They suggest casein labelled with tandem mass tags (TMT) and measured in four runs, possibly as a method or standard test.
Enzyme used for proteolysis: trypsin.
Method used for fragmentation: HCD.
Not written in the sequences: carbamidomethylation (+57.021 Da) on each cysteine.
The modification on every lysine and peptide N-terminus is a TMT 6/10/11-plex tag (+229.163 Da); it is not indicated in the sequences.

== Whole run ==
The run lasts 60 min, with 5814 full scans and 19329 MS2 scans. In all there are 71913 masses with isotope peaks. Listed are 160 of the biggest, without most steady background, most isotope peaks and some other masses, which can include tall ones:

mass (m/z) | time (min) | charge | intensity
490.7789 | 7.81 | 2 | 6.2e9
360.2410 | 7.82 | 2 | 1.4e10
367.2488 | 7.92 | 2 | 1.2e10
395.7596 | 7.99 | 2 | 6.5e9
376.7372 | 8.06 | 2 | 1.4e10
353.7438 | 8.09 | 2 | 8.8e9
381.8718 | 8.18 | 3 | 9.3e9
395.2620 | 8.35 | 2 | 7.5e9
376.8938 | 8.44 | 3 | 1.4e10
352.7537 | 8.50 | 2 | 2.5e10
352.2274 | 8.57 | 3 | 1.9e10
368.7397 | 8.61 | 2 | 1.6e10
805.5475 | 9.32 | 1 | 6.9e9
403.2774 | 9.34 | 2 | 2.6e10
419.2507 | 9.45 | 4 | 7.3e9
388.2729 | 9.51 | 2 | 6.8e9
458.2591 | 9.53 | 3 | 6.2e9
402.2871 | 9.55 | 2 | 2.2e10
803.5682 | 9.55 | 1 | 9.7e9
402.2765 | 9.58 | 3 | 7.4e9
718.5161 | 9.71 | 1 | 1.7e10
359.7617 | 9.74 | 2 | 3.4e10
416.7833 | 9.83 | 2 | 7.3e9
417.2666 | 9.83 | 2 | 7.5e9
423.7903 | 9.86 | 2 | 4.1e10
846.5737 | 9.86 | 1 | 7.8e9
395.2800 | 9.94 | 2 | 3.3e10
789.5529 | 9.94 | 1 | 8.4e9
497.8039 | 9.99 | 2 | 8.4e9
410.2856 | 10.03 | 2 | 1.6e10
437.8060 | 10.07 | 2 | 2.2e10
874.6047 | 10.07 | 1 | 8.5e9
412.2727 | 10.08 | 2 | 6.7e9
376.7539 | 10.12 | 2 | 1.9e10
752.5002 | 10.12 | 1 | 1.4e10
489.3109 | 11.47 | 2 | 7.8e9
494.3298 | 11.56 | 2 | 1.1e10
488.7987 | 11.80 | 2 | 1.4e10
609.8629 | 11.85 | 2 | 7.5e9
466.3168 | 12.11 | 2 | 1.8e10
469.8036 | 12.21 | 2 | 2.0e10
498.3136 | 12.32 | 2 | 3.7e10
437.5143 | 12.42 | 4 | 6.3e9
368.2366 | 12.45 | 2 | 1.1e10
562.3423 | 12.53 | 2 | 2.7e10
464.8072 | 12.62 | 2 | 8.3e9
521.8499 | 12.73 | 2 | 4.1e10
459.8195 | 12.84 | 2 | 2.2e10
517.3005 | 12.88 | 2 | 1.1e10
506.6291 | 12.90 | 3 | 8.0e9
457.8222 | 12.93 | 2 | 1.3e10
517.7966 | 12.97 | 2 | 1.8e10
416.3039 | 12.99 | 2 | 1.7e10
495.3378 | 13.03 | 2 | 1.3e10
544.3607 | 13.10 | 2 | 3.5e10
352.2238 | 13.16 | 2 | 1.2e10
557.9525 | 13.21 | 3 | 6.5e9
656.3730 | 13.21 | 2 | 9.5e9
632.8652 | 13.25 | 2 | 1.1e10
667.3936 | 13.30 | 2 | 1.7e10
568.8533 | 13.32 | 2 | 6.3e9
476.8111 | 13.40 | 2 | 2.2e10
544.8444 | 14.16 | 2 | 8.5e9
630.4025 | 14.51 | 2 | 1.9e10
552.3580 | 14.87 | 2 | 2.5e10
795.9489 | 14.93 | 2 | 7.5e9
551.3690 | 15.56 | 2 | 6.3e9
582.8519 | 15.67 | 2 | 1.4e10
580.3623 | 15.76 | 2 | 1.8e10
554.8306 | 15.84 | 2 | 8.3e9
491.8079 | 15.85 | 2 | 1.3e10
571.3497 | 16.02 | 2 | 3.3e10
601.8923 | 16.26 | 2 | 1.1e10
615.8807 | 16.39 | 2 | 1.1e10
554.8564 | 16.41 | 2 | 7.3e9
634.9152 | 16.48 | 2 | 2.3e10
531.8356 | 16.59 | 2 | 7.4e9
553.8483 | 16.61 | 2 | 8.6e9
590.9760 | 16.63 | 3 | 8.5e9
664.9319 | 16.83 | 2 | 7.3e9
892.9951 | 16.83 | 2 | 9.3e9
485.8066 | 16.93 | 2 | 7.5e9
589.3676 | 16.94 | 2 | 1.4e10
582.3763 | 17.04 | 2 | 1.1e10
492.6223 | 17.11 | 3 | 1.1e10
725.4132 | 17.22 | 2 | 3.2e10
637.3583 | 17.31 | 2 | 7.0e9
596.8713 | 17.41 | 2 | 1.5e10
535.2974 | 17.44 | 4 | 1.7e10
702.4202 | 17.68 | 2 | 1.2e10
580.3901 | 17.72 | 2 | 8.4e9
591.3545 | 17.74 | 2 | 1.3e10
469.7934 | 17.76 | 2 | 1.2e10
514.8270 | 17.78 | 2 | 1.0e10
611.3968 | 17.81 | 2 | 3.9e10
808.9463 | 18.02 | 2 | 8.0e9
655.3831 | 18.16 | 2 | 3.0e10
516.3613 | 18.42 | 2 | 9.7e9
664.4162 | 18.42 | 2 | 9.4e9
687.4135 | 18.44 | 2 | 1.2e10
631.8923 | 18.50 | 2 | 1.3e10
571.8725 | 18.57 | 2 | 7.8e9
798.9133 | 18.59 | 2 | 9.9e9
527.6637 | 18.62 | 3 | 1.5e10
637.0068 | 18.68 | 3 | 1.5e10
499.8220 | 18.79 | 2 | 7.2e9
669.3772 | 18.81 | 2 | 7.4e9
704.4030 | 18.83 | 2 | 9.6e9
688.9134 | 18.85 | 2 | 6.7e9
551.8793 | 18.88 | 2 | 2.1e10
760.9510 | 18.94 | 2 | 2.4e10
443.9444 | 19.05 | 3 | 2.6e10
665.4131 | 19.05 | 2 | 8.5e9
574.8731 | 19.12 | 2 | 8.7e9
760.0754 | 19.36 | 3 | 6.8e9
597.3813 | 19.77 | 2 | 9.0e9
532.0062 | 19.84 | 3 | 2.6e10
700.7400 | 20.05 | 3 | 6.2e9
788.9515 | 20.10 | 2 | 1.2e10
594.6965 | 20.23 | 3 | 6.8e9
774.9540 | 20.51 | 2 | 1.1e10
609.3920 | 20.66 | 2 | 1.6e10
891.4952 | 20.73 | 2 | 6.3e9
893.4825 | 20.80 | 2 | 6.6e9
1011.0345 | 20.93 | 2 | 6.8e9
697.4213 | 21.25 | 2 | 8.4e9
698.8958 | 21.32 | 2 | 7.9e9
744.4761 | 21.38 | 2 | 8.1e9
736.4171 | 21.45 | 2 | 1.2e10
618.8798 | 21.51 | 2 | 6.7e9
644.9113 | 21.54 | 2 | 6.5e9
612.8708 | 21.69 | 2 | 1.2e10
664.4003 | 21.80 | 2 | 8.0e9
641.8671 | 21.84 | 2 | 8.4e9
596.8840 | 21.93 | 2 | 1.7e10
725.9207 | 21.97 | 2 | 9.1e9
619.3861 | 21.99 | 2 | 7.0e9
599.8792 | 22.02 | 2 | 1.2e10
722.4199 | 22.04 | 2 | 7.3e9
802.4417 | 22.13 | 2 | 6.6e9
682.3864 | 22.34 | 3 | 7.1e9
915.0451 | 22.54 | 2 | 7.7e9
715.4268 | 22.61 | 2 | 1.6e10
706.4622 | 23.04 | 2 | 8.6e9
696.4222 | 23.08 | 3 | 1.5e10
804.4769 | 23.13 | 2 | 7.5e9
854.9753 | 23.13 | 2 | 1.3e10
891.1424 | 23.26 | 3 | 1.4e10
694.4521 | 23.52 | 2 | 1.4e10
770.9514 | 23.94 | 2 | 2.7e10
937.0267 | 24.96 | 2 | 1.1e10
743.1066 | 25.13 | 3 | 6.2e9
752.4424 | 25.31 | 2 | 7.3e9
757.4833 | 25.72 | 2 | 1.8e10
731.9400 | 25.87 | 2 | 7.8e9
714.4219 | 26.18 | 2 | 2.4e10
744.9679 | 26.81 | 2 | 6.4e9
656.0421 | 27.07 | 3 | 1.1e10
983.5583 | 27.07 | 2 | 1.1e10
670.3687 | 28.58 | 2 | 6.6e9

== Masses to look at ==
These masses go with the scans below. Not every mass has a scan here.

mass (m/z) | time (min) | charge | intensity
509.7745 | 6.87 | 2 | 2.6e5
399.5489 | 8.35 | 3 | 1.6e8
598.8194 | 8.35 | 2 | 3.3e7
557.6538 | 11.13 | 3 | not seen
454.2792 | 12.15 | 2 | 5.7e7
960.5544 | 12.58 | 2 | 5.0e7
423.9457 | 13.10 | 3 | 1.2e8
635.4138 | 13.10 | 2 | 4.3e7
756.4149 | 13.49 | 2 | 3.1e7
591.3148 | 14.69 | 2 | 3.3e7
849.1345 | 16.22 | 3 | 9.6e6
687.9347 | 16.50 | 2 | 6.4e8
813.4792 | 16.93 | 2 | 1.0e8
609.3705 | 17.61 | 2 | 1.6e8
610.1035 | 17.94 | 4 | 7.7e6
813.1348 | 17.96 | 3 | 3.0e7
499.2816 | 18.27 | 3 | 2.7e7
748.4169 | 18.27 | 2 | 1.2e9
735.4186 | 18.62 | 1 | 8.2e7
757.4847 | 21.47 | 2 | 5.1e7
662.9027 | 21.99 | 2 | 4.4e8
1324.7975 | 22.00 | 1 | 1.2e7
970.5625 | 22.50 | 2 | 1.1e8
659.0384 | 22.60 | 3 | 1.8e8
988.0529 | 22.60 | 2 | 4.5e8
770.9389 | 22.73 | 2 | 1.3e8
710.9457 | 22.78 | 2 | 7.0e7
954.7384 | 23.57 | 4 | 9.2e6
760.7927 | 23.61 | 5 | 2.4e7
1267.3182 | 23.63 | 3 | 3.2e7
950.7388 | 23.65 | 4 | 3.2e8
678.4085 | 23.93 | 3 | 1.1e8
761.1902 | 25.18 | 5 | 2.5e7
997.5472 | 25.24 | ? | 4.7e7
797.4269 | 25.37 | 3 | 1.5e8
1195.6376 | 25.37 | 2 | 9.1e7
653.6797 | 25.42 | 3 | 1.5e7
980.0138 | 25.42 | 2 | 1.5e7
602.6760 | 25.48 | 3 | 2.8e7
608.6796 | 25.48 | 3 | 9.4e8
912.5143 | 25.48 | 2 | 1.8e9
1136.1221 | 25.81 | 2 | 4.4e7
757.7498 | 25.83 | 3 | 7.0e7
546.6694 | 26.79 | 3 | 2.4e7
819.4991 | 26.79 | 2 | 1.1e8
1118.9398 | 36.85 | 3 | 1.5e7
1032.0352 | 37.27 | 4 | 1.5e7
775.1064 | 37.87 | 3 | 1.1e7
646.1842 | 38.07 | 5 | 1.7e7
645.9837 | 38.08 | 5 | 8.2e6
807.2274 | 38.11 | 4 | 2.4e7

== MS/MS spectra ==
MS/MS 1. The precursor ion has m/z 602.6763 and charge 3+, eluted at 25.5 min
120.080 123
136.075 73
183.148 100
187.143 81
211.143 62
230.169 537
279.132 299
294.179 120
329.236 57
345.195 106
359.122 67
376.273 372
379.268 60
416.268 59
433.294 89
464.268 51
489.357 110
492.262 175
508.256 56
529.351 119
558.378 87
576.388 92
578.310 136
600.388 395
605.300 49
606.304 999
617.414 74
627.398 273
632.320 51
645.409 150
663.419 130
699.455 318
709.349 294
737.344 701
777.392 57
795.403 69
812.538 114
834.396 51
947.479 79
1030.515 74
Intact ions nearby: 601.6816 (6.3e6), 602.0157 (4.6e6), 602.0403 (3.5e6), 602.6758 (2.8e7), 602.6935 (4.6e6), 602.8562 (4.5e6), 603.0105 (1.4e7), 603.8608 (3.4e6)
Peptide call: DFNMPLT[-18.0106]ISSLK
How sure: 0.55
Competing matches: DFNMPLTIS[-18.0106]SLK, probability 0.25; DFNMPLTISS[-18.0106]LK, probability 0.05
Interpreted peaks for the first candidate: 376.273 (y1+) | 489.357 (y2+) | 576.388 (y3+) | 663.419 (y4+) | 345.195 (b1+) | 492.262 (b2+) | 606.304 (b3+) | 737.344 (b4+) | 834.396 (b5+) | 947.479 (b6+) | 1030.515 (b7+) | 558.378 (y3-H2O+) | 645.409 (y4-H2O+) | 464.268 (a2+) | 578.310 (a3+) | 709.349 (a4+) | 183.148 (int PL-CO) | 211.143 (int PL) | 294.179 (int PLT[-18.0106]) | 120.080 (imm(F)) | 230.169 (whole tag)

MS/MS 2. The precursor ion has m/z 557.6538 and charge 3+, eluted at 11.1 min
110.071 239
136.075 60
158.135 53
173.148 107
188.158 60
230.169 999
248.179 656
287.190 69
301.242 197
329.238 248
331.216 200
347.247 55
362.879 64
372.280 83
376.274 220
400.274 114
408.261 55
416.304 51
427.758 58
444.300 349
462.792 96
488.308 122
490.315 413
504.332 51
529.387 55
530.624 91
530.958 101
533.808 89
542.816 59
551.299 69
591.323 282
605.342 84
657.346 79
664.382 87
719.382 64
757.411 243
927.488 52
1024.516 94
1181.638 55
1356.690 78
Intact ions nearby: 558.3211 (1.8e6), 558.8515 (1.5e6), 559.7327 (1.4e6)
Peptide call: no confident match

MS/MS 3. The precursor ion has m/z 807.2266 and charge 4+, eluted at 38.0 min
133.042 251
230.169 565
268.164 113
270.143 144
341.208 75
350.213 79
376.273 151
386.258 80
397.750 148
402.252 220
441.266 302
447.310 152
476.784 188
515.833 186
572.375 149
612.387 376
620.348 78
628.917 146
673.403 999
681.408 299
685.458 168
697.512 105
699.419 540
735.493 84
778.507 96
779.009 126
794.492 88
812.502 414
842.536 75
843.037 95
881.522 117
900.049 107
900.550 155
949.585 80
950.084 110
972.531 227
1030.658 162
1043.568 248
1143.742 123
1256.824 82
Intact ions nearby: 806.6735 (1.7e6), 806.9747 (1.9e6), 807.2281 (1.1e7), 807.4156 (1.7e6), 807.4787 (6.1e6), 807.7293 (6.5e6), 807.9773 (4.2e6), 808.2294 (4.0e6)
Peptide call: ATPLSLCALTAVDQSVLLLKPEAK
How sure: 0.99
Competing matches: none close
Interpreted peaks: 376.273 (y1+) | 447.310 (y2+) | 673.403 (y4+) | 1030.658 (y5+) | 515.833 (y5++) | 1143.742 (y6+) | 572.375 (y6++) | 1256.824 (y7+) | 628.917 (y7++) | 685.458 (y8++) | 778.507 (y10++) | 842.536 (y11++) | 900.049 (y12++) | 949.585 (y13++) | 402.252 (b2+) | 612.387 (b4+) | 699.419 (b5+) | 812.502 (b6+) | 972.531 (b7+) | 1043.568 (b8+) | 681.408 (b5-H2O+) | 794.492 (b6-H2O+) | 697.512 (int LLLK) | 133.042 (imm(C(cam))) | 230.169 (whole tag) | 779.009 (y10++ 13C) | 843.037 (y11++ 13C) | 900.550 (y12++ 13C) | 950.084 (y13++ 13C)

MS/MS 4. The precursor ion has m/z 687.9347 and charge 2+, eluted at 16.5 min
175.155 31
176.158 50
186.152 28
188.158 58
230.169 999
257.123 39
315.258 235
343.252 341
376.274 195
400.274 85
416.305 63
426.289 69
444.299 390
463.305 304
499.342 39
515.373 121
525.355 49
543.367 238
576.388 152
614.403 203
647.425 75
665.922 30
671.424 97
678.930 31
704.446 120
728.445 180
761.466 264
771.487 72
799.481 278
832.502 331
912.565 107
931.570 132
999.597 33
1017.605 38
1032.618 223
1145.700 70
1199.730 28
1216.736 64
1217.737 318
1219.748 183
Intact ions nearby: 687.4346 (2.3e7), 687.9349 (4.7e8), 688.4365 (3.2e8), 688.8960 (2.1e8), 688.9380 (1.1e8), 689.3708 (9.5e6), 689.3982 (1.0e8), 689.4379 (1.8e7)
Peptide call: LTVAGGAISK
How sure: 0.99
Competing matches: none close
Interpreted peaks: 376.274 (y1+) | 463.305 (y2+) | 576.388 (y3+) | 647.425 (y4+) | 704.446 (y5+) | 761.466 (y6+) | 832.502 (y7+) | 931.570 (y8+) | 1032.618 (y9+) | 343.252 (b1+) | 444.299 (b2+) | 543.367 (b3+) | 614.403 (b4+) | 671.424 (b5+) | 728.445 (b6+) | 799.481 (b7+) | 912.565 (b8+) | 999.597 (b9+) | 426.289 (b2-H2O+) | 525.355 (b3-H2O+) | 315.258 (a1+) | 416.305 (a2+) | 515.373 (a3+) | 771.487 (a7+) | 678.930 (precursor-H2O++) | 257.123 (int AGGA) | 230.169 (whole tag)

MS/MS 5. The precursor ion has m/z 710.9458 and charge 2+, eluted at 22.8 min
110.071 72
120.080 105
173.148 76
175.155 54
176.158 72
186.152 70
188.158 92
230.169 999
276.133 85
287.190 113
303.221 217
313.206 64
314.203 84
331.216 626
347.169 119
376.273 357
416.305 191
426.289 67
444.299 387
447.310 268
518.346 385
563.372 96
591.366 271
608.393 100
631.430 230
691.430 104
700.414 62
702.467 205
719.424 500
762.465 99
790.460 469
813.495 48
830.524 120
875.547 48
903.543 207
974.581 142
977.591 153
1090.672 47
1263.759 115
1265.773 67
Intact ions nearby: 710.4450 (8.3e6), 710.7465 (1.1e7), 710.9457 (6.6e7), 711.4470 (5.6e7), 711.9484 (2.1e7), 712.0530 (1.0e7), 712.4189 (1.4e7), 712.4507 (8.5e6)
Peptide call: TIFQAIAAK
How sure: 0.99
Competing matches: none close
Interpreted peaks: 376.273 (y1+) | 447.310 (y2+) | 518.346 (y3+) | 631.430 (y4+) | 702.467 (y5+) | 830.524 (y6+) | 977.591 (y7+) | 1090.672 (y8+) | 331.216 (b1+) | 444.299 (b2+) | 591.366 (b3+) | 719.424 (b4+) | 790.460 (b5+) | 903.543 (b6+) | 974.581 (b7+) | 813.495 (y6-NH3+) | 426.289 (b2-H2O+) | 303.221 (a1+) | 416.305 (a2+) | 563.372 (a3+) | 691.430 (a4+) | 762.465 (a5+) | 875.547 (a6+) | 276.133 (int FQ) | 347.169 (int FQA) | 120.080 (imm(F)) | 230.169 (whole tag)

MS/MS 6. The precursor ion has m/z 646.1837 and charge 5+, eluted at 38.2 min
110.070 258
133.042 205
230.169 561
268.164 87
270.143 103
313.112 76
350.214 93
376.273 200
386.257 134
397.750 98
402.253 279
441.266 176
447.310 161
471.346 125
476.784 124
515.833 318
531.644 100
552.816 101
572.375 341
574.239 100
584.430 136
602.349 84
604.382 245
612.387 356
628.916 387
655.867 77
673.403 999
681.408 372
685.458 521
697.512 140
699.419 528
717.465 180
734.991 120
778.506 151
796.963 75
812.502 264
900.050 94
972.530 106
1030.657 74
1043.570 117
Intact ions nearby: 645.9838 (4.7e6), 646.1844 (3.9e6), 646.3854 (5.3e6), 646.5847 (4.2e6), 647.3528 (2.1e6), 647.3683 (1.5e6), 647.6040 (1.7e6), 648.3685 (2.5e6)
Peptide call: ATPLSLCALTAVDQSVLLLKPEAK as its M+1 isotope
How sure: 0.99
Competing matches: none close
Interpreted peaks: 376.273 (y1+) | 447.310 (y2+) | 673.403 (y4+) | 1030.657 (y5+) | 515.833 (y5++) | 572.375 (y6++) | 628.916 (y7++) | 685.458 (y8++) | 734.991 (y9++) | 778.506 (y10++) | 900.050 (y12++) | 402.253 (b2+) | 612.387 (b4+) | 699.419 (b5+) | 812.502 (b6+) | 972.530 (b7+) | 1043.570 (b8+) | 681.408 (b5-H2O+) | 471.346 (int LK) | 584.430 (int LLK) | 697.512 (int LLLK) | 133.042 (imm(C(cam))) | 230.169 (whole tag)

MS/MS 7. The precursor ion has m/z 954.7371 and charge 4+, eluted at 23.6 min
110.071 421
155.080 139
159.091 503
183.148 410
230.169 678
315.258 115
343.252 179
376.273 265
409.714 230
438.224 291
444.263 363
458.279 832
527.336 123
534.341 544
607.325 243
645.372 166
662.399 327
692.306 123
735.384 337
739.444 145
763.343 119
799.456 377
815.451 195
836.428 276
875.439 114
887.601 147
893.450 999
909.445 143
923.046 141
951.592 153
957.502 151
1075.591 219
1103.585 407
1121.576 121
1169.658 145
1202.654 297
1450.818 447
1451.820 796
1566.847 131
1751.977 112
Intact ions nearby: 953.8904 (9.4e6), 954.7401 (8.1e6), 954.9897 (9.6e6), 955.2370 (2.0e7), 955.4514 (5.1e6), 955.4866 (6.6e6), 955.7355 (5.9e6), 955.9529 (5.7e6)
Peptide call: VDYQTGPIVWGEP[+15.9949]GTNGQHAFYQLIHQGTK
How sure: 0.35
Competing matches: none close
Interpreted peaks: 376.273 (y1+) | 534.341 (y3+) | 662.399 (y4+) | 799.456 (y5+) | 1121.576 (y18++) | 444.263 (b2+) | 607.325 (b3+) | 735.384 (b4+) | 836.428 (b5+) | 893.450 (b6+) | 1103.585 (b8+) | 1202.654 (b9+) | 645.372 (y4-NH3+) | 875.439 (b6-H2O+) | 1075.591 (a8+) | 155.080 (int GP) | 110.071 (imm(H)) | 159.091 (imm(W)) | 230.169 (whole tag)

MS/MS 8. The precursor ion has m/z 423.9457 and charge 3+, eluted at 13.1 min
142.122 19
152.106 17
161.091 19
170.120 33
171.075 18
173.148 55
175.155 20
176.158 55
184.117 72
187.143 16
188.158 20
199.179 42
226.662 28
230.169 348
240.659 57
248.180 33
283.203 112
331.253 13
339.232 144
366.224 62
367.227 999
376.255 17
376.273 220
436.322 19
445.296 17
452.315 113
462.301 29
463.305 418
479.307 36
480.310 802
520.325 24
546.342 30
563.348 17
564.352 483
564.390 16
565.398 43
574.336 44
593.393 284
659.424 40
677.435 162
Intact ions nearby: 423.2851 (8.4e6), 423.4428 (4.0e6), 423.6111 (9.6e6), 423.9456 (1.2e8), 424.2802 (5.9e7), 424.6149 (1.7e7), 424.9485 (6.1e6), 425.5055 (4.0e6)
Peptide call: HLLLTSK
How sure: 0.99
Competing matches: none close
Interpreted peaks: 376.273 (y1+) | 463.305 (y2+) | 564.352 (y3+) | 677.435 (y4+) | 367.227 (b1+) | 184.117 (b1++) | 480.310 (b2+) | 240.659 (b2++) | 593.393 (b3+) | 445.296 (y2-H2O+) | 546.342 (y3-H2O+) | 659.424 (y4-H2O+) | 462.301 (b2-H2O+) | 339.232 (a1+) | 452.315 (a2+) | 565.398 (a3+) | 230.169 (whole tag)

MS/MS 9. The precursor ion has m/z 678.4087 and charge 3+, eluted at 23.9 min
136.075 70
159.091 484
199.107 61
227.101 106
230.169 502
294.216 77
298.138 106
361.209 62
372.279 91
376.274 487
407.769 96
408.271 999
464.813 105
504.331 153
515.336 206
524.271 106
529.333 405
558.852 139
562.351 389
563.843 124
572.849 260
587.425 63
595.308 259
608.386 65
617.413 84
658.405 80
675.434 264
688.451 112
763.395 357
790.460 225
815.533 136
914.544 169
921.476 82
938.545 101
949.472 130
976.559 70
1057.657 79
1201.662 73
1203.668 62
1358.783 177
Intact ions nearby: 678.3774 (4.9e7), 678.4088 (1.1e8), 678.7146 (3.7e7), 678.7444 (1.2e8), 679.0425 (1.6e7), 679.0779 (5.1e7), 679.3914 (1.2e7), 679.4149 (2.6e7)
Peptide call: KLDLESVDLWK
How sure: 0.99
Competing matches: none close
Interpreted peaks: 376.274 (y1+) | 562.351 (y2+) | 675.434 (y3+) | 790.460 (y4+) | 976.559 (y6+) | 587.425 (b1+) | 294.216 (b1++) | 815.533 (b3+) | 408.271 (b3++) | 464.813 (b4++) | 1057.657 (b5+) | 529.333 (b5++) | 572.849 (b6++) | 1358.783 (b8+) | 658.405 (y3-NH3+) | 1201.662 (y8-NH3+) | 563.843 (b6-H2O++) | 159.091 (imm(W)) | 230.169 (whole tag)

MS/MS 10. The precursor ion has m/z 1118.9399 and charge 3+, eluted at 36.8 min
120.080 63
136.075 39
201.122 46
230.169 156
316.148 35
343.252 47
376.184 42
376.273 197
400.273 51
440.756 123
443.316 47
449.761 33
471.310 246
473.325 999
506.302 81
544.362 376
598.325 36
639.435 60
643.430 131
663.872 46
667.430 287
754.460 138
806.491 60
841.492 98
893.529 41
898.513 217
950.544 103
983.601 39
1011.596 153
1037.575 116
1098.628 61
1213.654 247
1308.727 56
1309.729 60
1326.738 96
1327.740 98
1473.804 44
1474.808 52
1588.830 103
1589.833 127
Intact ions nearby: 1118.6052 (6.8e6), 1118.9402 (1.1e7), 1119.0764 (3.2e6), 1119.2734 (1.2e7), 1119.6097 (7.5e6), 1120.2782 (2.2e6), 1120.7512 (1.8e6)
Peptide call: LGAPVSSGLSDLFDLTSGVGTLSGSYVAPK as its M+1 isotope
How sure: 0.99
Competing matches: none close
Interpreted peaks: 376.273 (y1+) | 473.325 (y2+) | 544.362 (y3+) | 643.430 (y4+) | 806.491 (y5+) | 893.529 (y6+) | 950.544 (y7+) | 1037.575 (y8+) | 1308.727 (y11+) | 343.252 (b1+) | 400.273 (b2+) | 471.310 (b3+) | 667.430 (b5+) | 754.460 (b6+) | 841.492 (b7+) | 898.513 (b8+) | 1011.596 (b9+) | 1098.628 (b10+) | 1213.654 (b11+) | 1326.738 (b12+) | 1473.804 (b13+) | 1588.830 (b14+) | 443.316 (a3+) | 639.435 (a5+) | 983.601 (a9+) | 201.122 (int LS) | 316.148 (int LSD) | 376.184 (int DLF) | 120.080 (imm(F)) | 136.075 (imm(Y)) | 230.169 (whole tag) | 1309.729 (y11+ 13C) | 1327.740 (b12+ 13C) | 1474.808 (b13+ 13C) | 1589.833 (b14+ 13C)

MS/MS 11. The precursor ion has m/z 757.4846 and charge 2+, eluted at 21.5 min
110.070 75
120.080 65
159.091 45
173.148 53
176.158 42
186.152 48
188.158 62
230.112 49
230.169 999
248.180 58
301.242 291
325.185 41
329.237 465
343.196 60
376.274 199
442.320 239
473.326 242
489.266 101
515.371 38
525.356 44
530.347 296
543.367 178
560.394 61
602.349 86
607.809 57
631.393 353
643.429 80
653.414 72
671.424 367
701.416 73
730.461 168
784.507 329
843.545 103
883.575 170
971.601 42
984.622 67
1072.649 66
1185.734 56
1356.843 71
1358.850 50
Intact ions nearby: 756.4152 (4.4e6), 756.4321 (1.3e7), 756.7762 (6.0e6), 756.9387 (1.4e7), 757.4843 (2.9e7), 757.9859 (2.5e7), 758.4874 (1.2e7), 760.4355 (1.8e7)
Peptide call: VLTQLVTGPK
How sure: 0.99
Competing matches: none close
Interpreted peaks: 376.274 (y1+) | 473.326 (y2+) | 530.347 (y3+) | 631.393 (y4+) | 730.461 (y5+) | 843.545 (y6+) | 971.601 (y7+) | 1072.649 (y8+) | 1185.734 (y9+) | 329.237 (b1+) | 442.320 (b2+) | 543.367 (b3+) | 671.424 (b4+) | 784.507 (b5+) | 883.575 (b6+) | 984.622 (b7+) | 525.356 (b3-H2O+) | 653.414 (b4-H2O+) | 301.242 (a1+) | 515.371 (a3+) | 643.429 (a4+) | 230.112 (int TQ) | 325.185 (int LTQ-H2O) | 343.196 (int LTQ) | 230.169 (whole tag)

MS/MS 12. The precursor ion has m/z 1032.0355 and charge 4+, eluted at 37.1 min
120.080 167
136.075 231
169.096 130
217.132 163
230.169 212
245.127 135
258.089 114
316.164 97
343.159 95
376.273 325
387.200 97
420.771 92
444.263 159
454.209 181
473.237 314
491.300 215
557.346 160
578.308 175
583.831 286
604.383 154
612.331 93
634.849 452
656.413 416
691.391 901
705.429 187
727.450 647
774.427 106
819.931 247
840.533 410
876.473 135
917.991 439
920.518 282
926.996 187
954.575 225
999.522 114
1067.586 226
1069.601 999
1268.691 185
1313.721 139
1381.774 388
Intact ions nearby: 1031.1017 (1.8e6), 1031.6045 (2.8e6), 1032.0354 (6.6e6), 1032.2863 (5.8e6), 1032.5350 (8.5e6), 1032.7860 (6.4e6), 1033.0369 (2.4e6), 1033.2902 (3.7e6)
Peptide call: SRSHNTDAALLPCISYPAFALDDEALFSQTLDK
How sure: 0.60
Competing matches: none close
Interpreted peaks: 376.273 (y1+) | 491.300 (y2+) | 604.383 (y3+) | 705.429 (y4+) | 920.518 (y6+) | 1067.586 (y7+) | 316.164 (int PAF) | 387.200 (int PAFA) | 120.080 (imm(F)) | 136.075 (imm(Y)) | 230.169 (whole tag)

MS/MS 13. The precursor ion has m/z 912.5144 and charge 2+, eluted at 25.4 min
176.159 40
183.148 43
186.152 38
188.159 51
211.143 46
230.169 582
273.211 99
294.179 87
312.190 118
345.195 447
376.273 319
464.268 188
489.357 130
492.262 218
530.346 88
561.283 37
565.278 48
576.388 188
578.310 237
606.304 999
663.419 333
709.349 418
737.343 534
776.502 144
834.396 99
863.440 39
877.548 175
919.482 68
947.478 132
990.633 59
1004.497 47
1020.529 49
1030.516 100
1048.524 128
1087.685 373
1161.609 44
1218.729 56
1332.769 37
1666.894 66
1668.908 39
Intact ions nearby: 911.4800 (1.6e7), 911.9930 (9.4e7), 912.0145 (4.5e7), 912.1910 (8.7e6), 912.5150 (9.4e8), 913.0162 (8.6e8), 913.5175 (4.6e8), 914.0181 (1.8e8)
Peptide call: DFNMPLTISSLK
How sure: 0.99
Competing matches: none close
Interpreted peaks: 376.273 (y1+) | 489.357 (y2+) | 576.388 (y3+) | 663.419 (y4+) | 776.502 (y5+) | 877.548 (y6+) | 990.633 (y7+) | 1087.685 (y8+) | 1218.729 (y9+) | 1332.769 (y10+) | 345.195 (b1+) | 492.262 (b2+) | 606.304 (b3+) | 737.343 (b4+) | 834.396 (b5+) | 947.478 (b6+) | 1048.524 (b7+) | 1161.609 (b8+) | 1030.516 (b7-H2O+) | 464.268 (a2+) | 578.310 (a3+) | 709.349 (a4+) | 919.482 (a6+) | 1020.529 (a7+) | 183.148 (int PL-CO) | 211.143 (int PL) | 294.179 (int PLT-H2O) | 312.190 (int PLT) | 230.169 (whole tag)

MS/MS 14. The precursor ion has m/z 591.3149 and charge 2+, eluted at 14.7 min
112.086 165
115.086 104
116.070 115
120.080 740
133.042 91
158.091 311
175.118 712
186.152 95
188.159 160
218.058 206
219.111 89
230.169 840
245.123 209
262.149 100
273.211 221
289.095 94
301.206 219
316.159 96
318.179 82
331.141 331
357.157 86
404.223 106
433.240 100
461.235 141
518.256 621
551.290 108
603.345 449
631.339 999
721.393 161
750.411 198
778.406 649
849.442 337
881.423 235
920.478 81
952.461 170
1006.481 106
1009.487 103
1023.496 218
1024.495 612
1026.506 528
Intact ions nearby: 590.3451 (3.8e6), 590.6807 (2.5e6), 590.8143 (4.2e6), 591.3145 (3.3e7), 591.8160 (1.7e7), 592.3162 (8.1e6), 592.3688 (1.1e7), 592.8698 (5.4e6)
Peptide call: ACGLFAASR
How sure: 0.99
Competing matches: none close
Interpreted peaks: 175.118 (y1+) | 262.149 (y2+) | 404.223 (y4+) | 551.290 (y5+) | 721.393 (y7+) | 881.423 (y8+) | 301.206 (b1+) | 461.235 (b2+) | 518.256 (b3+) | 631.339 (b4+) | 778.406 (b5+) | 849.442 (b6+) | 920.478 (b7+) | 158.091 (y1-NH3+) | 245.123 (y2-NH3+) | 316.159 (y3-NH3+) | 273.211 (a1+) | 433.240 (a2+) | 603.345 (a4+) | 750.411 (a5+) | 218.058 (int CG) | 219.111 (int FA) | 318.179 (int GLF) | 331.141 (int CGL) | 112.086 (imm(R-NH3)) | 120.080 (imm(F)) | 133.042 (imm(C(cam))) | 230.169 (whole tag)

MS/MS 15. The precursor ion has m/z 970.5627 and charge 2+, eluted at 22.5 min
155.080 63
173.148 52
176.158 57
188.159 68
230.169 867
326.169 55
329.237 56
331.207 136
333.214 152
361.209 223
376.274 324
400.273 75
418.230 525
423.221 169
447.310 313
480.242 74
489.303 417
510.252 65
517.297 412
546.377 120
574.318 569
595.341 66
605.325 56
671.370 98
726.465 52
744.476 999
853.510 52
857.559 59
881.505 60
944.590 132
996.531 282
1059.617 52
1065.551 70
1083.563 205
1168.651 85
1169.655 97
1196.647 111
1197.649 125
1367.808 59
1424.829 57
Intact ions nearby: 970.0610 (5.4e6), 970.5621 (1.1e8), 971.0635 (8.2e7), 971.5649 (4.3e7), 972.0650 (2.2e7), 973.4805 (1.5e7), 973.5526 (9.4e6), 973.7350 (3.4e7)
Peptide call: MGVGPPLDSIPTVAK
How sure: 0.99
Competing matches: none close
Interpreted peaks: 376.274 (y1+) | 447.310 (y2+) | 546.377 (y3+) | 744.476 (y5+) | 857.559 (y6+) | 944.590 (y7+) | 1059.617 (y8+) | 361.209 (b1+) | 418.230 (b2+) | 517.297 (b3+) | 574.318 (b4+) | 671.370 (b5+) | 881.505 (b7+) | 996.531 (b8+) | 1083.563 (b9+) | 1196.647 (b10+) | 726.465 (y5-H2O+) | 1065.551 (b9-H2O+) | 333.214 (a1+) | 489.303 (a3+) | 853.510 (a7+) | 1168.651 (a10+) | 155.080 (int GP) | 326.169 (int PLD) | 423.221 (int PPLD) | 510.252 (int PPLDS) | 230.169 (whole tag) | 1169.655 (a10+ 13C) | 1197.649 (b10+ 13C)

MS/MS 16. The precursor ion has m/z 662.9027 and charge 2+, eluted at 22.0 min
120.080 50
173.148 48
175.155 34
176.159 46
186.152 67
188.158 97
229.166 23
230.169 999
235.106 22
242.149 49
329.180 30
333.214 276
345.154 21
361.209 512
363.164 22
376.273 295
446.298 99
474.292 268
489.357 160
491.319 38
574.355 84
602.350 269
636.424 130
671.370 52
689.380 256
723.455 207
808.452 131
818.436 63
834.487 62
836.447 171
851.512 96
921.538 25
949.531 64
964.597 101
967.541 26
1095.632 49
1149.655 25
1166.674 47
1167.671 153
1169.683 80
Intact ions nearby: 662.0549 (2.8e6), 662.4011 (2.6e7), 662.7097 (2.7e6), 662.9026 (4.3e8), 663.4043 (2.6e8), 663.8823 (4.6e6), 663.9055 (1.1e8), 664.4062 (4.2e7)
Peptide call: MLQSFIK
How sure: 0.99
Competing matches: none close
Interpreted peaks: 376.273 (y1+) | 489.357 (y2+) | 636.424 (y3+) | 723.455 (y4+) | 851.512 (y5+) | 964.597 (y6+) | 361.209 (b1+) | 474.292 (b2+) | 602.350 (b3+) | 689.380 (b4+) | 836.447 (b5+) | 949.531 (b6+) | 834.487 (y5-NH3+) | 671.370 (b4-H2O+) | 818.436 (b5-H2O+) | 333.214 (a1+) | 446.298 (a2+) | 574.355 (a3+) | 808.452 (a5+) | 921.538 (a6+) | 235.106 (int SF) | 242.149 (int LQ) | 329.180 (int LQS) | 345.154 (int QSF-H2O) | 363.164 (int QSF) | 120.080 (imm(F)) | 230.169 (whole tag)

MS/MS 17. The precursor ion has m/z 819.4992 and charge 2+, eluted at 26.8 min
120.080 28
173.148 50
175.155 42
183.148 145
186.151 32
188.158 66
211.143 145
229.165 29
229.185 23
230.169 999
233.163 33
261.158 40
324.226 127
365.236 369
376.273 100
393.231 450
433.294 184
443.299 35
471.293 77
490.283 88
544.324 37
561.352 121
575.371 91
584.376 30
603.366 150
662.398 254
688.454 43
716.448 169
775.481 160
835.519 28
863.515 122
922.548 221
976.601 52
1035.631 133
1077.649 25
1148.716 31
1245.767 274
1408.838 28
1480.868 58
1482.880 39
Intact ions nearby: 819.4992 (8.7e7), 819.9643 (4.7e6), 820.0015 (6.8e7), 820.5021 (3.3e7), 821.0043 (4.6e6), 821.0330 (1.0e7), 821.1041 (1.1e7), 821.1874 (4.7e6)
Peptide call: YPILFLTQGK
How sure: 0.99
Competing matches: none close
Interpreted peaks: 376.273 (y1+) | 433.294 (y2+) | 561.352 (y3+) | 662.398 (y4+) | 775.481 (y5+) | 922.548 (y6+) | 1035.631 (y7+) | 1148.716 (y8+) | 1245.767 (y9+) | 393.231 (b1+) | 490.283 (b2+) | 603.366 (b3+) | 716.448 (b4+) | 863.515 (b5+) | 976.601 (b6+) | 1077.649 (b7+) | 544.324 (y3-NH3+) | 365.236 (a1+) | 575.371 (a3+) | 688.454 (a4+) | 835.519 (a5+) | 183.148 (int PI-CO) | 211.143 (int PI) | 233.163 (int LF-CO) | 261.158 (int LF) | 324.226 (int PIL) | 471.293 (int PILF) | 584.376 (int PILFL) | 120.080 (imm(F)) | 230.169 (whole tag)

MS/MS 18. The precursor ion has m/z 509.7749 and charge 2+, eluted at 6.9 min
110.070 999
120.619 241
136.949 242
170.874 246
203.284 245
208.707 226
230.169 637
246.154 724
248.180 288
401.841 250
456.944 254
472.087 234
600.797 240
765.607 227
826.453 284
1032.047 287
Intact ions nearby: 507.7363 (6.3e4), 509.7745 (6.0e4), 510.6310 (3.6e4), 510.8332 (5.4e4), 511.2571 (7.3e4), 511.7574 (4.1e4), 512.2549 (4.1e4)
Peptide call: unassigned

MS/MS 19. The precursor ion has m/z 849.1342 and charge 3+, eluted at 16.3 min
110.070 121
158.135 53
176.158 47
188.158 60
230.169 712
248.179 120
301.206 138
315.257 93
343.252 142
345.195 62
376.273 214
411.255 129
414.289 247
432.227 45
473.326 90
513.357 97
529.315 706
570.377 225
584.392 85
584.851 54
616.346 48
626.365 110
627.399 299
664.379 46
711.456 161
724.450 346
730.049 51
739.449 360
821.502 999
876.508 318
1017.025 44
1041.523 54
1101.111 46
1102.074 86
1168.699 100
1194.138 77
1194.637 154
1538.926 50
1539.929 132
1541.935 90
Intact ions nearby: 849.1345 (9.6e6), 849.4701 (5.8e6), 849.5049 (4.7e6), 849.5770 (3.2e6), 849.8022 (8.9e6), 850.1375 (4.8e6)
Peptide call: not identified

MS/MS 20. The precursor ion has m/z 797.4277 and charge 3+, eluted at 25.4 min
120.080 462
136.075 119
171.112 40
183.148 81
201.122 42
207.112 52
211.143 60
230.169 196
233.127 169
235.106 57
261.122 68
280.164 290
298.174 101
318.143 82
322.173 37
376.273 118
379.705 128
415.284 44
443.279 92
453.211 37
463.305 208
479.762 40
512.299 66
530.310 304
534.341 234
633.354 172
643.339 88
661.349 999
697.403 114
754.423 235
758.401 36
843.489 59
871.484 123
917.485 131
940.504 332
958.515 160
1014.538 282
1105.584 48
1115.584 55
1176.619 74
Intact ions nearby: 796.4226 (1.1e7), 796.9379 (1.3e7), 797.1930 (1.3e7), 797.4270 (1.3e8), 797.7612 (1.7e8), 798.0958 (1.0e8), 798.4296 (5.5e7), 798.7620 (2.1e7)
Peptide call: GGVSMPLSFAVTPYGYASK
How sure: 0.99
Competing matches: none close
Interpreted peaks: 376.273 (y1+) | 463.305 (y2+) | 534.341 (y3+) | 697.403 (y4+) | 754.423 (y5+) | 917.485 (y6+) | 1014.538 (y7+) | 1115.584 (y8+) | 443.279 (b3+) | 530.310 (b4+) | 661.349 (b5+) | 758.401 (b6+) | 871.484 (b7+) | 958.515 (b8+) | 1105.584 (b9+) | 1176.619 (b10+) | 512.299 (b4-H2O+) | 643.339 (b5-H2O+) | 940.504 (b8-H2O+) | 415.284 (a3+) | 633.354 (a5+) | 843.489 (a7+) | 171.112 (int AV) | 183.148 (int PL-CO) | 201.122 (int LS) | 207.112 (int SF-CO) | 211.143 (int PL) | 233.127 (int PY-CO) | 235.106 (int SF) | 261.122 (int PY) | 280.164 (int PLS-H2O) | 298.174 (int PLS) | 318.143 (int VSM) | 120.080 (imm(F)) | 136.075 (imm(Y)) | 230.169 (whole tag)

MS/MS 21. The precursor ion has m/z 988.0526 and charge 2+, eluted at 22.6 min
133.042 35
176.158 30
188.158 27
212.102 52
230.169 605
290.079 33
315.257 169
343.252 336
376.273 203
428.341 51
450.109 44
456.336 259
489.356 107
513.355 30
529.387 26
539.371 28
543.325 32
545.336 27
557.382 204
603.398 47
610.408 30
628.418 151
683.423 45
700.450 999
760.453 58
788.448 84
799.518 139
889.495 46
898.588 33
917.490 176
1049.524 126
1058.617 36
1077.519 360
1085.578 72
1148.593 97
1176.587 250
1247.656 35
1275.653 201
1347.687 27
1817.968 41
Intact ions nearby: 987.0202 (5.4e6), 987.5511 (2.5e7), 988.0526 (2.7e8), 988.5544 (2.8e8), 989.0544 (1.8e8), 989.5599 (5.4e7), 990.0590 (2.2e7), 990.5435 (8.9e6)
Peptide call: LLTACECVVPNLK
How sure: 0.99
Competing matches: none close
Interpreted peaks: 376.273 (y1+) | 489.356 (y2+) | 603.398 (y3+) | 700.450 (y4+) | 799.518 (y5+) | 898.588 (y6+) | 1058.617 (y7+) | 1347.687 (y9+) | 343.252 (b1+) | 456.336 (b2+) | 557.382 (b3+) | 628.418 (b4+) | 788.448 (b5+) | 917.490 (b6+) | 1077.519 (b7+) | 1176.587 (b8+) | 1275.653 (b9+) | 683.423 (y4-NH3+) | 539.371 (b3-H2O+) | 610.408 (b4-H2O+) | 315.257 (a1+) | 428.341 (a2+) | 529.387 (a3+) | 760.453 (a5+) | 889.495 (a6+) | 1049.524 (a7+) | 1148.593 (a8+) | 1247.656 (a9+) | 212.102 (int PN) | 290.079 (int CE) | 450.109 (int CEC) | 133.042 (imm(C(cam))) | 230.169 (whole tag)

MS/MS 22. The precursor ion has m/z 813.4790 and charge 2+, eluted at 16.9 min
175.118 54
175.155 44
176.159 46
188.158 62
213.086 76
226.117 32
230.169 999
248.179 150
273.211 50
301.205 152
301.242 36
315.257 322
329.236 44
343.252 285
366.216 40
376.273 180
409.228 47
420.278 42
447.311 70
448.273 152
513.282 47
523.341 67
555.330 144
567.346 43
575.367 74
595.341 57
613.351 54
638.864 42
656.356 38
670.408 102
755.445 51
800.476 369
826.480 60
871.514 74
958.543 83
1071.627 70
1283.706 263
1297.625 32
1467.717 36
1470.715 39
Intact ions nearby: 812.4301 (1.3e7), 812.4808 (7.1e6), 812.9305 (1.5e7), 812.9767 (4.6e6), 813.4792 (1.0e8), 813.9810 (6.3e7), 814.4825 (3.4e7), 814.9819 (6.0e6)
Peptide call: IPDISAPQQAK
How sure: 0.99
Competing matches: none close
Interpreted peaks: 376.273 (y1+) | 447.311 (y2+) | 575.367 (y3+) | 800.476 (y5+) | 871.514 (y6+) | 958.543 (y7+) | 1071.627 (y8+) | 1283.706 (y10+) | 343.252 (b1+) | 555.330 (b3+) | 755.445 (b5+) | 826.480 (b6+) | 315.257 (a1+) | 213.086 (int PD) | 226.117 (int PQ) | 230.169 (whole tag)

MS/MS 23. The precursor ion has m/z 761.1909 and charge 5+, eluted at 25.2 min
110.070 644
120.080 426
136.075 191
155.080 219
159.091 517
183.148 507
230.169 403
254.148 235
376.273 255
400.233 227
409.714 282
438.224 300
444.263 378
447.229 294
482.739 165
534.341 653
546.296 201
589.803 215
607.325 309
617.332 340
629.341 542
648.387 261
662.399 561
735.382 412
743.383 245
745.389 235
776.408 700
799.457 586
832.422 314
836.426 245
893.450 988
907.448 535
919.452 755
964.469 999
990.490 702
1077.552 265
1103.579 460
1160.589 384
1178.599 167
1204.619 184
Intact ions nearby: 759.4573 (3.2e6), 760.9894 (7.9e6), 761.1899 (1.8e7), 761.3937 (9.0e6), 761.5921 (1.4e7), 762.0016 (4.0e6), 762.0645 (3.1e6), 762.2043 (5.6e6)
Peptide call: VDYQTGPIVWGEPGTN[+0.9840]GQHAFYQLIHQGTK as its M+1 isotope
How sure: 0.80
Competing matches: none close
Interpreted peaks: 376.273 (y1+) | 534.341 (y3+) | 662.399 (y4+) | 799.457 (y5+) | 400.233 (y5++) | 1178.599 (y19++) | 444.263 (b2+) | 607.325 (b3+) | 735.382 (b4+) | 836.426 (b5+) | 893.450 (b6+) | 1103.579 (b8+) | 155.080 (int GP) | 110.070 (imm(H)) | 120.080 (imm(F)) | 136.075 (imm(Y)) | 159.091 (imm(W)) | 230.169 (whole tag)

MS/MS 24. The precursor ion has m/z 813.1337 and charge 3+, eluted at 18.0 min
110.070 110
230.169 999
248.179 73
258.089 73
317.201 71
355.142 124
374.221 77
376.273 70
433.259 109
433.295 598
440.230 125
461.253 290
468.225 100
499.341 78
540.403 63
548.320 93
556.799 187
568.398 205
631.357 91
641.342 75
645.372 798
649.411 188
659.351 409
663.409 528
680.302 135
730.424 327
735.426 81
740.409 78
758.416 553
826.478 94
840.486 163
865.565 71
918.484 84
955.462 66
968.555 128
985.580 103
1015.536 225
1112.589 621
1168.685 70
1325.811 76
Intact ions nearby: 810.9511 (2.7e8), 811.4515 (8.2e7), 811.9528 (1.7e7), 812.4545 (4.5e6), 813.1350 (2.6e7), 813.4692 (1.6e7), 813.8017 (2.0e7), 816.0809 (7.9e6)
Peptide call: SGSPTVPIKPPCIPN[+0.9840]GK
How sure: 0.99
Competing matches: none close
Interpreted peaks: 376.273 (y1+) | 433.295 (y2+) | 548.320 (y3+) | 645.372 (y4+) | 918.484 (y6+) | 1015.536 (y7+) | 1112.589 (y8+) | 556.799 (y8++) | 735.426 (y9++) | 317.201 (b1+) | 374.221 (b2+) | 461.253 (b3+) | 659.351 (b5+) | 758.416 (b6+) | 968.555 (b8+) | 1325.811 (b9+) | 663.409 (b9++) | 641.342 (b5-H2O+) | 740.409 (b6-H2O+) | 433.259 (a3+) | 631.357 (a5+) | 730.424 (a6+) | 258.089 (int PC) | 355.142 (int PPC) | 468.225 (int PPCI) | 568.398 (int PIK) | 680.302 (int PPCIPN[+0.9840]) | 865.565 (int PTVPIK) | 230.169 (whole tag)

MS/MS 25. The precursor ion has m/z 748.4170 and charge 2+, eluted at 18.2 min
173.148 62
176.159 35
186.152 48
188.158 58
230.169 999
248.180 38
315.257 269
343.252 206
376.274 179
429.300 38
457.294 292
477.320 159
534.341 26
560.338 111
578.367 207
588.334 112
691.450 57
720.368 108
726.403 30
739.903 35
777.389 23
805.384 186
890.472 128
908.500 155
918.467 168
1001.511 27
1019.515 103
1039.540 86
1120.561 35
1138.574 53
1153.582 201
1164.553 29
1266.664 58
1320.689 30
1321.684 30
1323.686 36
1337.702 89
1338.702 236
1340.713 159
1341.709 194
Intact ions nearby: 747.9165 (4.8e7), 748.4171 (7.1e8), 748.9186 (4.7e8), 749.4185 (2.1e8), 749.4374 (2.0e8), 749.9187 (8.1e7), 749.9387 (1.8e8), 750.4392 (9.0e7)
Peptide call: INMCGLTTK
How sure: 0.99
Competing matches: none close
Interpreted peaks: 376.274 (y1+) | 477.320 (y2+) | 578.367 (y3+) | 691.450 (y4+) | 908.500 (y6+) | 1039.540 (y7+) | 1153.582 (y8+) | 343.252 (b1+) | 457.294 (b2+) | 588.334 (b3+) | 805.384 (b5+) | 918.467 (b6+) | 1019.515 (b7+) | 1120.561 (b8+) | 1001.511 (b7-H2O+) | 315.257 (a1+) | 429.300 (a2+) | 560.338 (a3+) | 777.389 (a5+) | 890.472 (a6+) | 739.903 (precursor-NH3++) | 230.169 (whole tag)

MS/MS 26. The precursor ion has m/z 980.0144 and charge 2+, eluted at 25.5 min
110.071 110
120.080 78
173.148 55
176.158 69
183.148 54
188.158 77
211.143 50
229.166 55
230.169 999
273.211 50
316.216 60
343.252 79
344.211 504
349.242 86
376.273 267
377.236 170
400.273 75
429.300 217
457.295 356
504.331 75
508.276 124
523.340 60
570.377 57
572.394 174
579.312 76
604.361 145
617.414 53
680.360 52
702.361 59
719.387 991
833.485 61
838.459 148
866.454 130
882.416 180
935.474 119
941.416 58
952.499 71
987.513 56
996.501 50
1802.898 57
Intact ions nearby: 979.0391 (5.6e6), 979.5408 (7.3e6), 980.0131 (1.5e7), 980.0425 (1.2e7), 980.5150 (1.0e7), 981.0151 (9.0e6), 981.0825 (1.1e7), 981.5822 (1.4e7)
Peptide call: FMATSDLMSELQK
How sure: 0.99
Competing matches: none close
Interpreted peaks: 376.273 (y1+) | 504.331 (y2+) | 617.414 (y3+) | 833.485 (y5+) | 377.236 (b1+) | 508.276 (b2+) | 579.312 (b3+) | 680.360 (b4+) | 882.416 (b6+) | 349.242 (a1+) | 120.080 (imm(F)) | 230.169 (whole tag)

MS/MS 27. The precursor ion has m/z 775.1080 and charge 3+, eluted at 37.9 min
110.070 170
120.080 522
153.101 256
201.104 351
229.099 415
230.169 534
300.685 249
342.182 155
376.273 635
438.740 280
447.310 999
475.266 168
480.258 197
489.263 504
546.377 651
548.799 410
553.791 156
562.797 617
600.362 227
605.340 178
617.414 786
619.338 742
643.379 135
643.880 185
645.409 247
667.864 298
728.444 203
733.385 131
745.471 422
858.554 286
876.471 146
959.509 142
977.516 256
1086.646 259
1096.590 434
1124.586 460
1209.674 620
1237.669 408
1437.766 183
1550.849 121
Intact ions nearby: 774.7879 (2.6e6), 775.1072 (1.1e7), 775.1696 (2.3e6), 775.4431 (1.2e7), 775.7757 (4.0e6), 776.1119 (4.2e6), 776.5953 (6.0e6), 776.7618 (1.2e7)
Peptide call: RVDFETFLPMLQAVAK
How sure: 0.99
Competing matches: none close
Interpreted peaks: 376.273 (y1+) | 447.310 (y2+) | 546.377 (y3+) | 617.414 (y4+) | 745.471 (y5+) | 858.554 (y6+) | 1086.646 (y8+) | 600.362 (b3+) | 300.685 (b3++) | 876.471 (b5+) | 438.740 (b5++) | 977.516 (b6+) | 489.263 (b6++) | 1124.586 (b7+) | 562.797 (b7++) | 1237.669 (b8+) | 619.338 (b8++) | 667.864 (b9++) | 733.385 (b10++) | 728.444 (y5-NH3+) | 959.509 (b6-H2O+) | 480.258 (b6-H2O++) | 553.791 (b7-H2O++) | 1096.590 (a7+) | 1209.674 (a8+) | 201.104 (int PM-CO) | 229.099 (int PM) | 342.182 (int LPM) | 120.080 (imm(F)) | 230.169 (whole tag)

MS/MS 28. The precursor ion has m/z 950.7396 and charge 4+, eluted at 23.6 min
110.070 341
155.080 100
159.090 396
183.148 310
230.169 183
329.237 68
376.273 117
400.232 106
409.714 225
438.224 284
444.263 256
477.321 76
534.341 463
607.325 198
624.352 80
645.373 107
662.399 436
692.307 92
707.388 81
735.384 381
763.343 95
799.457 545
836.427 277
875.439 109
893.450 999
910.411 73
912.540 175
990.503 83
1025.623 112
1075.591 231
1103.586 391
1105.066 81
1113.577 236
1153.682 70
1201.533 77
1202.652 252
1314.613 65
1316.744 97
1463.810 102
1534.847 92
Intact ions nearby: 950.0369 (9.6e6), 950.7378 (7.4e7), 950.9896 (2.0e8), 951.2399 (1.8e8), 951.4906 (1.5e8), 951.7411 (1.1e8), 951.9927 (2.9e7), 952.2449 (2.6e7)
Peptide call: VDYQTGPIVWGEPGTNGQHAFYQLIHQGTK
How sure: 0.99
Competing matches: none close
Interpreted peaks: 376.273 (y1+) | 477.321 (y2+) | 534.341 (y3+) | 662.399 (y4+) | 799.457 (y5+) | 400.232 (y5++) | 912.540 (y6+) | 1025.623 (y7+) | 1153.682 (y8+) | 1316.744 (y9+) | 1463.810 (y10+) | 1534.847 (y11+) | 1113.577 (y18++) | 329.237 (b1+) | 444.263 (b2+) | 607.325 (b3+) | 735.384 (b4+) | 836.427 (b5+) | 893.450 (b6+) | 990.503 (b7+) | 1103.586 (b8+) | 1202.652 (b9+) | 645.373 (y4-NH3+) | 1105.066 (y18-NH3++) | 875.439 (b6-H2O+) | 707.388 (a4+) | 1075.591 (a8+) | 155.080 (int GP) | 110.070 (imm(H)) | 159.090 (imm(W)) | 230.169 (whole tag)

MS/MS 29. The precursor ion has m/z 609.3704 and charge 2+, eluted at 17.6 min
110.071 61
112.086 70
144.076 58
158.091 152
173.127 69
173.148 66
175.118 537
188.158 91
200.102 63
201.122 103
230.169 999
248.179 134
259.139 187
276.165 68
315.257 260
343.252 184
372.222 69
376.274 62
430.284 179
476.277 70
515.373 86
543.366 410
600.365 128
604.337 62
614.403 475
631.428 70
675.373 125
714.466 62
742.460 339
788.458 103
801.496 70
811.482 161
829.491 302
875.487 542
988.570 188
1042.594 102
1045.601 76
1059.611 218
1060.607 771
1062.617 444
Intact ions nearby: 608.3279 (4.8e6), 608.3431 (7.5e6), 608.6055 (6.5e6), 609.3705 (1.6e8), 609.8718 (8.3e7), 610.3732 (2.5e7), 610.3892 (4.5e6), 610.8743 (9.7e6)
Peptide call: ISLAQSLTR
How sure: 0.99
Competing matches: none close
Interpreted peaks: 175.118 (y1+) | 276.165 (y2+) | 476.277 (y4+) | 604.337 (y5+) | 675.373 (y6+) | 788.458 (y7+) | 875.487 (y8+) | 343.252 (b1+) | 430.284 (b2+) | 543.366 (b3+) | 614.403 (b4+) | 742.460 (b5+) | 829.491 (b6+) | 158.091 (y1-NH3+) | 259.139 (y2-NH3+) | 372.222 (y3-NH3+) | 811.482 (b6-H2O+) | 315.257 (a1+) | 515.373 (a3+) | 714.466 (a5+) | 801.496 (a6+) | 600.365 (precursor-H2O++) | 173.127 (int SL-CO) | 200.102 (int AQ) | 201.122 (int SL) | 112.086 (imm(R-NH3)) | 230.169 (whole tag)

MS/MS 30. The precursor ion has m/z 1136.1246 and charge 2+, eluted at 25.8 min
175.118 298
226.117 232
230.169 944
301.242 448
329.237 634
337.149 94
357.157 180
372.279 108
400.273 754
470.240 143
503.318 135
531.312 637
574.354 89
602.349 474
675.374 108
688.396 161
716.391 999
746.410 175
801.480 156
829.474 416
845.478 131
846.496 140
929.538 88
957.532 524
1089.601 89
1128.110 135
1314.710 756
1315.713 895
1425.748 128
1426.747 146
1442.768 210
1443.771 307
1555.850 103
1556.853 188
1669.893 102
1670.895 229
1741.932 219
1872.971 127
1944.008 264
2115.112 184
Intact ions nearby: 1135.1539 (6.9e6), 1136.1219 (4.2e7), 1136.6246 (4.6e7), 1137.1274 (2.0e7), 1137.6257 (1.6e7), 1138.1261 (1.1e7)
Peptide call: VAMANIQPQMLVAGATSIAR
How sure: 0.99
Competing matches: none close
Interpreted peaks: 175.118 (y1+) | 675.374 (y7+) | 746.410 (y8+) | 845.478 (y9+) | 1089.601 (y11+) | 1314.710 (y13+) | 1442.768 (y14+) | 1555.850 (y15+) | 1669.893 (y16+) | 329.237 (b1+) | 400.273 (b2+) | 531.312 (b3+) | 602.349 (b4+) | 716.391 (b5+) | 829.474 (b6+) | 957.532 (b7+) | 1425.748 (y14-NH3+) | 301.242 (a1+) | 372.279 (a2+) | 503.318 (a3+) | 574.354 (a4+) | 688.396 (a5+) | 801.480 (a6+) | 929.538 (a7+) | 226.117 (int QP) | 357.157 (int PQM) | 470.240 (int PQML) | 230.169 (whole tag) | 1315.713 (y13+ 13C) | 1426.747 (y14-NH3+ 13C) | 1443.771 (y14+ 13C) | 1556.853 (y15+ 13C)

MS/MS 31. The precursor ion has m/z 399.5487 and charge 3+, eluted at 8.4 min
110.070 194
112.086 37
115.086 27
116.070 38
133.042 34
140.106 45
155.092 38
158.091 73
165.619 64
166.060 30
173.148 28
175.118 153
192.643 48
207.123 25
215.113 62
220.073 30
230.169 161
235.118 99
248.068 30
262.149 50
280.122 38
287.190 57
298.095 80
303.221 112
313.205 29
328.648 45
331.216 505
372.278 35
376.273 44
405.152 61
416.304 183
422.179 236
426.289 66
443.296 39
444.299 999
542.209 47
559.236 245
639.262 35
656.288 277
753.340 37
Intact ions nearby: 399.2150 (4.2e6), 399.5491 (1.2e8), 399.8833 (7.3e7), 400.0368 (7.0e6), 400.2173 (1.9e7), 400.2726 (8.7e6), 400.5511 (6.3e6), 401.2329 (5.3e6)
Peptide call: TLPPHCSR
How sure: 0.99
Competing matches: none close
Interpreted peaks: 175.118 (y1+) | 262.149 (y2+) | 422.179 (y3+) | 559.236 (y4+) | 280.122 (y4++) | 656.288 (y5+) | 328.648 (y5++) | 753.340 (y6+) | 331.216 (b1+) | 444.299 (b2+) | 158.091 (y1-NH3+) | 405.152 (y3-NH3+) | 542.209 (y4-NH3+) | 639.262 (y5-NH3+) | 426.289 (b2-H2O+) | 303.221 (a1+) | 416.304 (a2+) | 207.123 (int PH-CO) | 220.073 (int CS-CO) | 235.118 (int PH) | 248.068 (int CS) | 298.095 (int HC) | 110.070 (imm(H)) | 112.086 (imm(R-NH3)) | 133.042 (imm(C(cam))) | 230.169 (whole tag)

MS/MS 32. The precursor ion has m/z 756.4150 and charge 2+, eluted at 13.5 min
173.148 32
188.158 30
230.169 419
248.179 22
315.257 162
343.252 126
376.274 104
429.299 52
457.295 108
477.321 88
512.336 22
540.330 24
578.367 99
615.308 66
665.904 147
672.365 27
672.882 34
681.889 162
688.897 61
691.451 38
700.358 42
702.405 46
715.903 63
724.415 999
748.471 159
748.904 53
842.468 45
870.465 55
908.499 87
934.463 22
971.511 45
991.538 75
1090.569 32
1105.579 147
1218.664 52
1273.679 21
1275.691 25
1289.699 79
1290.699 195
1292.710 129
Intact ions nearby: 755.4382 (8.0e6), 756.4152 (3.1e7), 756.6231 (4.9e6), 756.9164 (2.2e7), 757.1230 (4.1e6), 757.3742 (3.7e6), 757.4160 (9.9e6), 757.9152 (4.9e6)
Against scan 25, the neutral mass is about 16.00 Da heavier. Recurring here: that scan's b1+, b2+, y1+, y2+, y3+, y4+ and y6+. Moved by the same mass: that scan's b6+ to 934.463.
Peptide call: INM[+15.9949]CGLTTK
How sure: 0.99
Competing matches: none close
Interpreted peaks: 376.274 (y1+) | 477.321 (y2+) | 578.367 (y3+) | 691.451 (y4+) | 748.471 (y5+) | 908.499 (y6+) | 343.252 (b1+) | 457.295 (b2+) | 934.463 (b6+) | 991.538 (y7-CH4SO+) | 1105.579 (y8-CH4SO+) | 540.330 (b3-CH4SO+) | 700.358 (b4-CH4SO+) | 870.465 (b6-CH4SO+) | 971.511 (b7-CH4SO+) | 315.257 (a1+) | 429.299 (a2+) | 724.415 (precursor-CH4SO++) | 230.169 (whole tag)

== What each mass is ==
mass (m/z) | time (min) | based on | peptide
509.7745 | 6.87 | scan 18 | not assigned
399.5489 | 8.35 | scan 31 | TLPPHCSR
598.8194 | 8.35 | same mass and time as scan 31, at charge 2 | TLPPHCSR
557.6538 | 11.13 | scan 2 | not assigned
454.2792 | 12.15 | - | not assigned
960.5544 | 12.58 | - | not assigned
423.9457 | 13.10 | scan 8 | HLLLTSK
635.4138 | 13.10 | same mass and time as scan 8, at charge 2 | HLLLTSK
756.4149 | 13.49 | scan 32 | INM[+15.9949]CGLTTK
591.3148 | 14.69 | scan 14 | ACGLFAASR
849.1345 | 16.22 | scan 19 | not assigned
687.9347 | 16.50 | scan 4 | LTVAGGAISK
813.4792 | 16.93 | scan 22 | IPDISAPQQAK
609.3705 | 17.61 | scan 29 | ISLAQSLTR
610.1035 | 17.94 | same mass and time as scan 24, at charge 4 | SGSPTVPIKPPCIPN[+0.9840]GK
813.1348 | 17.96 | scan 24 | SGSPTVPIKPPCIPN[+0.9840]GK
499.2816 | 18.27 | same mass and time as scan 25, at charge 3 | INMCGLTTK
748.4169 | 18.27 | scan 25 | INMCGLTTK
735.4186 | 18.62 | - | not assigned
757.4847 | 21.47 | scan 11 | VLTQLVTGPK
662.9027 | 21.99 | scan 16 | MLQSFIK
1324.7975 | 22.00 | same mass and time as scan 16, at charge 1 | MLQSFIK
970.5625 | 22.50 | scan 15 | MGVGPPLDSIPTVAK
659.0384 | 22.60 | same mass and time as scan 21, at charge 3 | LLTACECVVPNLK
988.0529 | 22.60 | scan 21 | LLTACECVVPNLK
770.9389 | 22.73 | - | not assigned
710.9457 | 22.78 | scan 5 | TIFQAIAAK
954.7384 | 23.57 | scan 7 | VDYQTGPIVWGEP[+15.9949]GTNGQHAFYQLIHQGTK (only a guess)
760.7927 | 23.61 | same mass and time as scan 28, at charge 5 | VDYQTGPIVWGEPGTNGQHAFYQLIHQGTK
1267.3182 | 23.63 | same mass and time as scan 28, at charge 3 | VDYQTGPIVWGEPGTNGQHAFYQLIHQGTK
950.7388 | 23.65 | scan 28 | VDYQTGPIVWGEPGTNGQHAFYQLIHQGTK
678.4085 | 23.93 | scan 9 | KLDLESVDLWK
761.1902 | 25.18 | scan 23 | VDYQTGPIVWGEPGTN[+0.9840]GQHAFYQLIHQGTK as its M+1 isotope (uncertain)
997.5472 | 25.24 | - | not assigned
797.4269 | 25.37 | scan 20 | GGVSMPLSFAVTPYGYASK
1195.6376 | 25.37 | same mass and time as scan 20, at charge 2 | GGVSMPLSFAVTPYGYASK
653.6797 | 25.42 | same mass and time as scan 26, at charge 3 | FMATSDLMSELQK
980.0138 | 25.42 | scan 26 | FMATSDLMSELQK
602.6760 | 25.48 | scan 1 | DFNMPLT[-18.0106]ISSLK (site uncertain)
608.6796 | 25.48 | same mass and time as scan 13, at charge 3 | DFNMPLTISSLK
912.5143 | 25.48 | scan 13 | DFNMPLTISSLK
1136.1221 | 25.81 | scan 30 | VAMANIQPQMLVAGATSIAR
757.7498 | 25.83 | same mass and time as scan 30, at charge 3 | VAMANIQPQMLVAGATSIAR
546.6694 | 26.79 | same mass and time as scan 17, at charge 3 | YPILFLTQGK
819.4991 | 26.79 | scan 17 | YPILFLTQGK
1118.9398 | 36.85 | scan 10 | LGAPVSSGLSDLFDLTSGVGTLSGSYVAPK as its M+1 isotope
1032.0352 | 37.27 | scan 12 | SRSHNTDAALLPCISYPAFALDDEALFSQTLDK (uncertain)
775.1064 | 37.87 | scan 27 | RVDFETFLPMLQAVAK
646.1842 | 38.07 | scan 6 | ATPLSLCALTAVDQSVLLLKPEAK as its M+1 isotope
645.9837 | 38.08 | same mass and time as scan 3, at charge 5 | ATPLSLCALTAVDQSVLLLKPEAK
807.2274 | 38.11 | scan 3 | ATPLSLCALTAVDQSVLLLKPEAK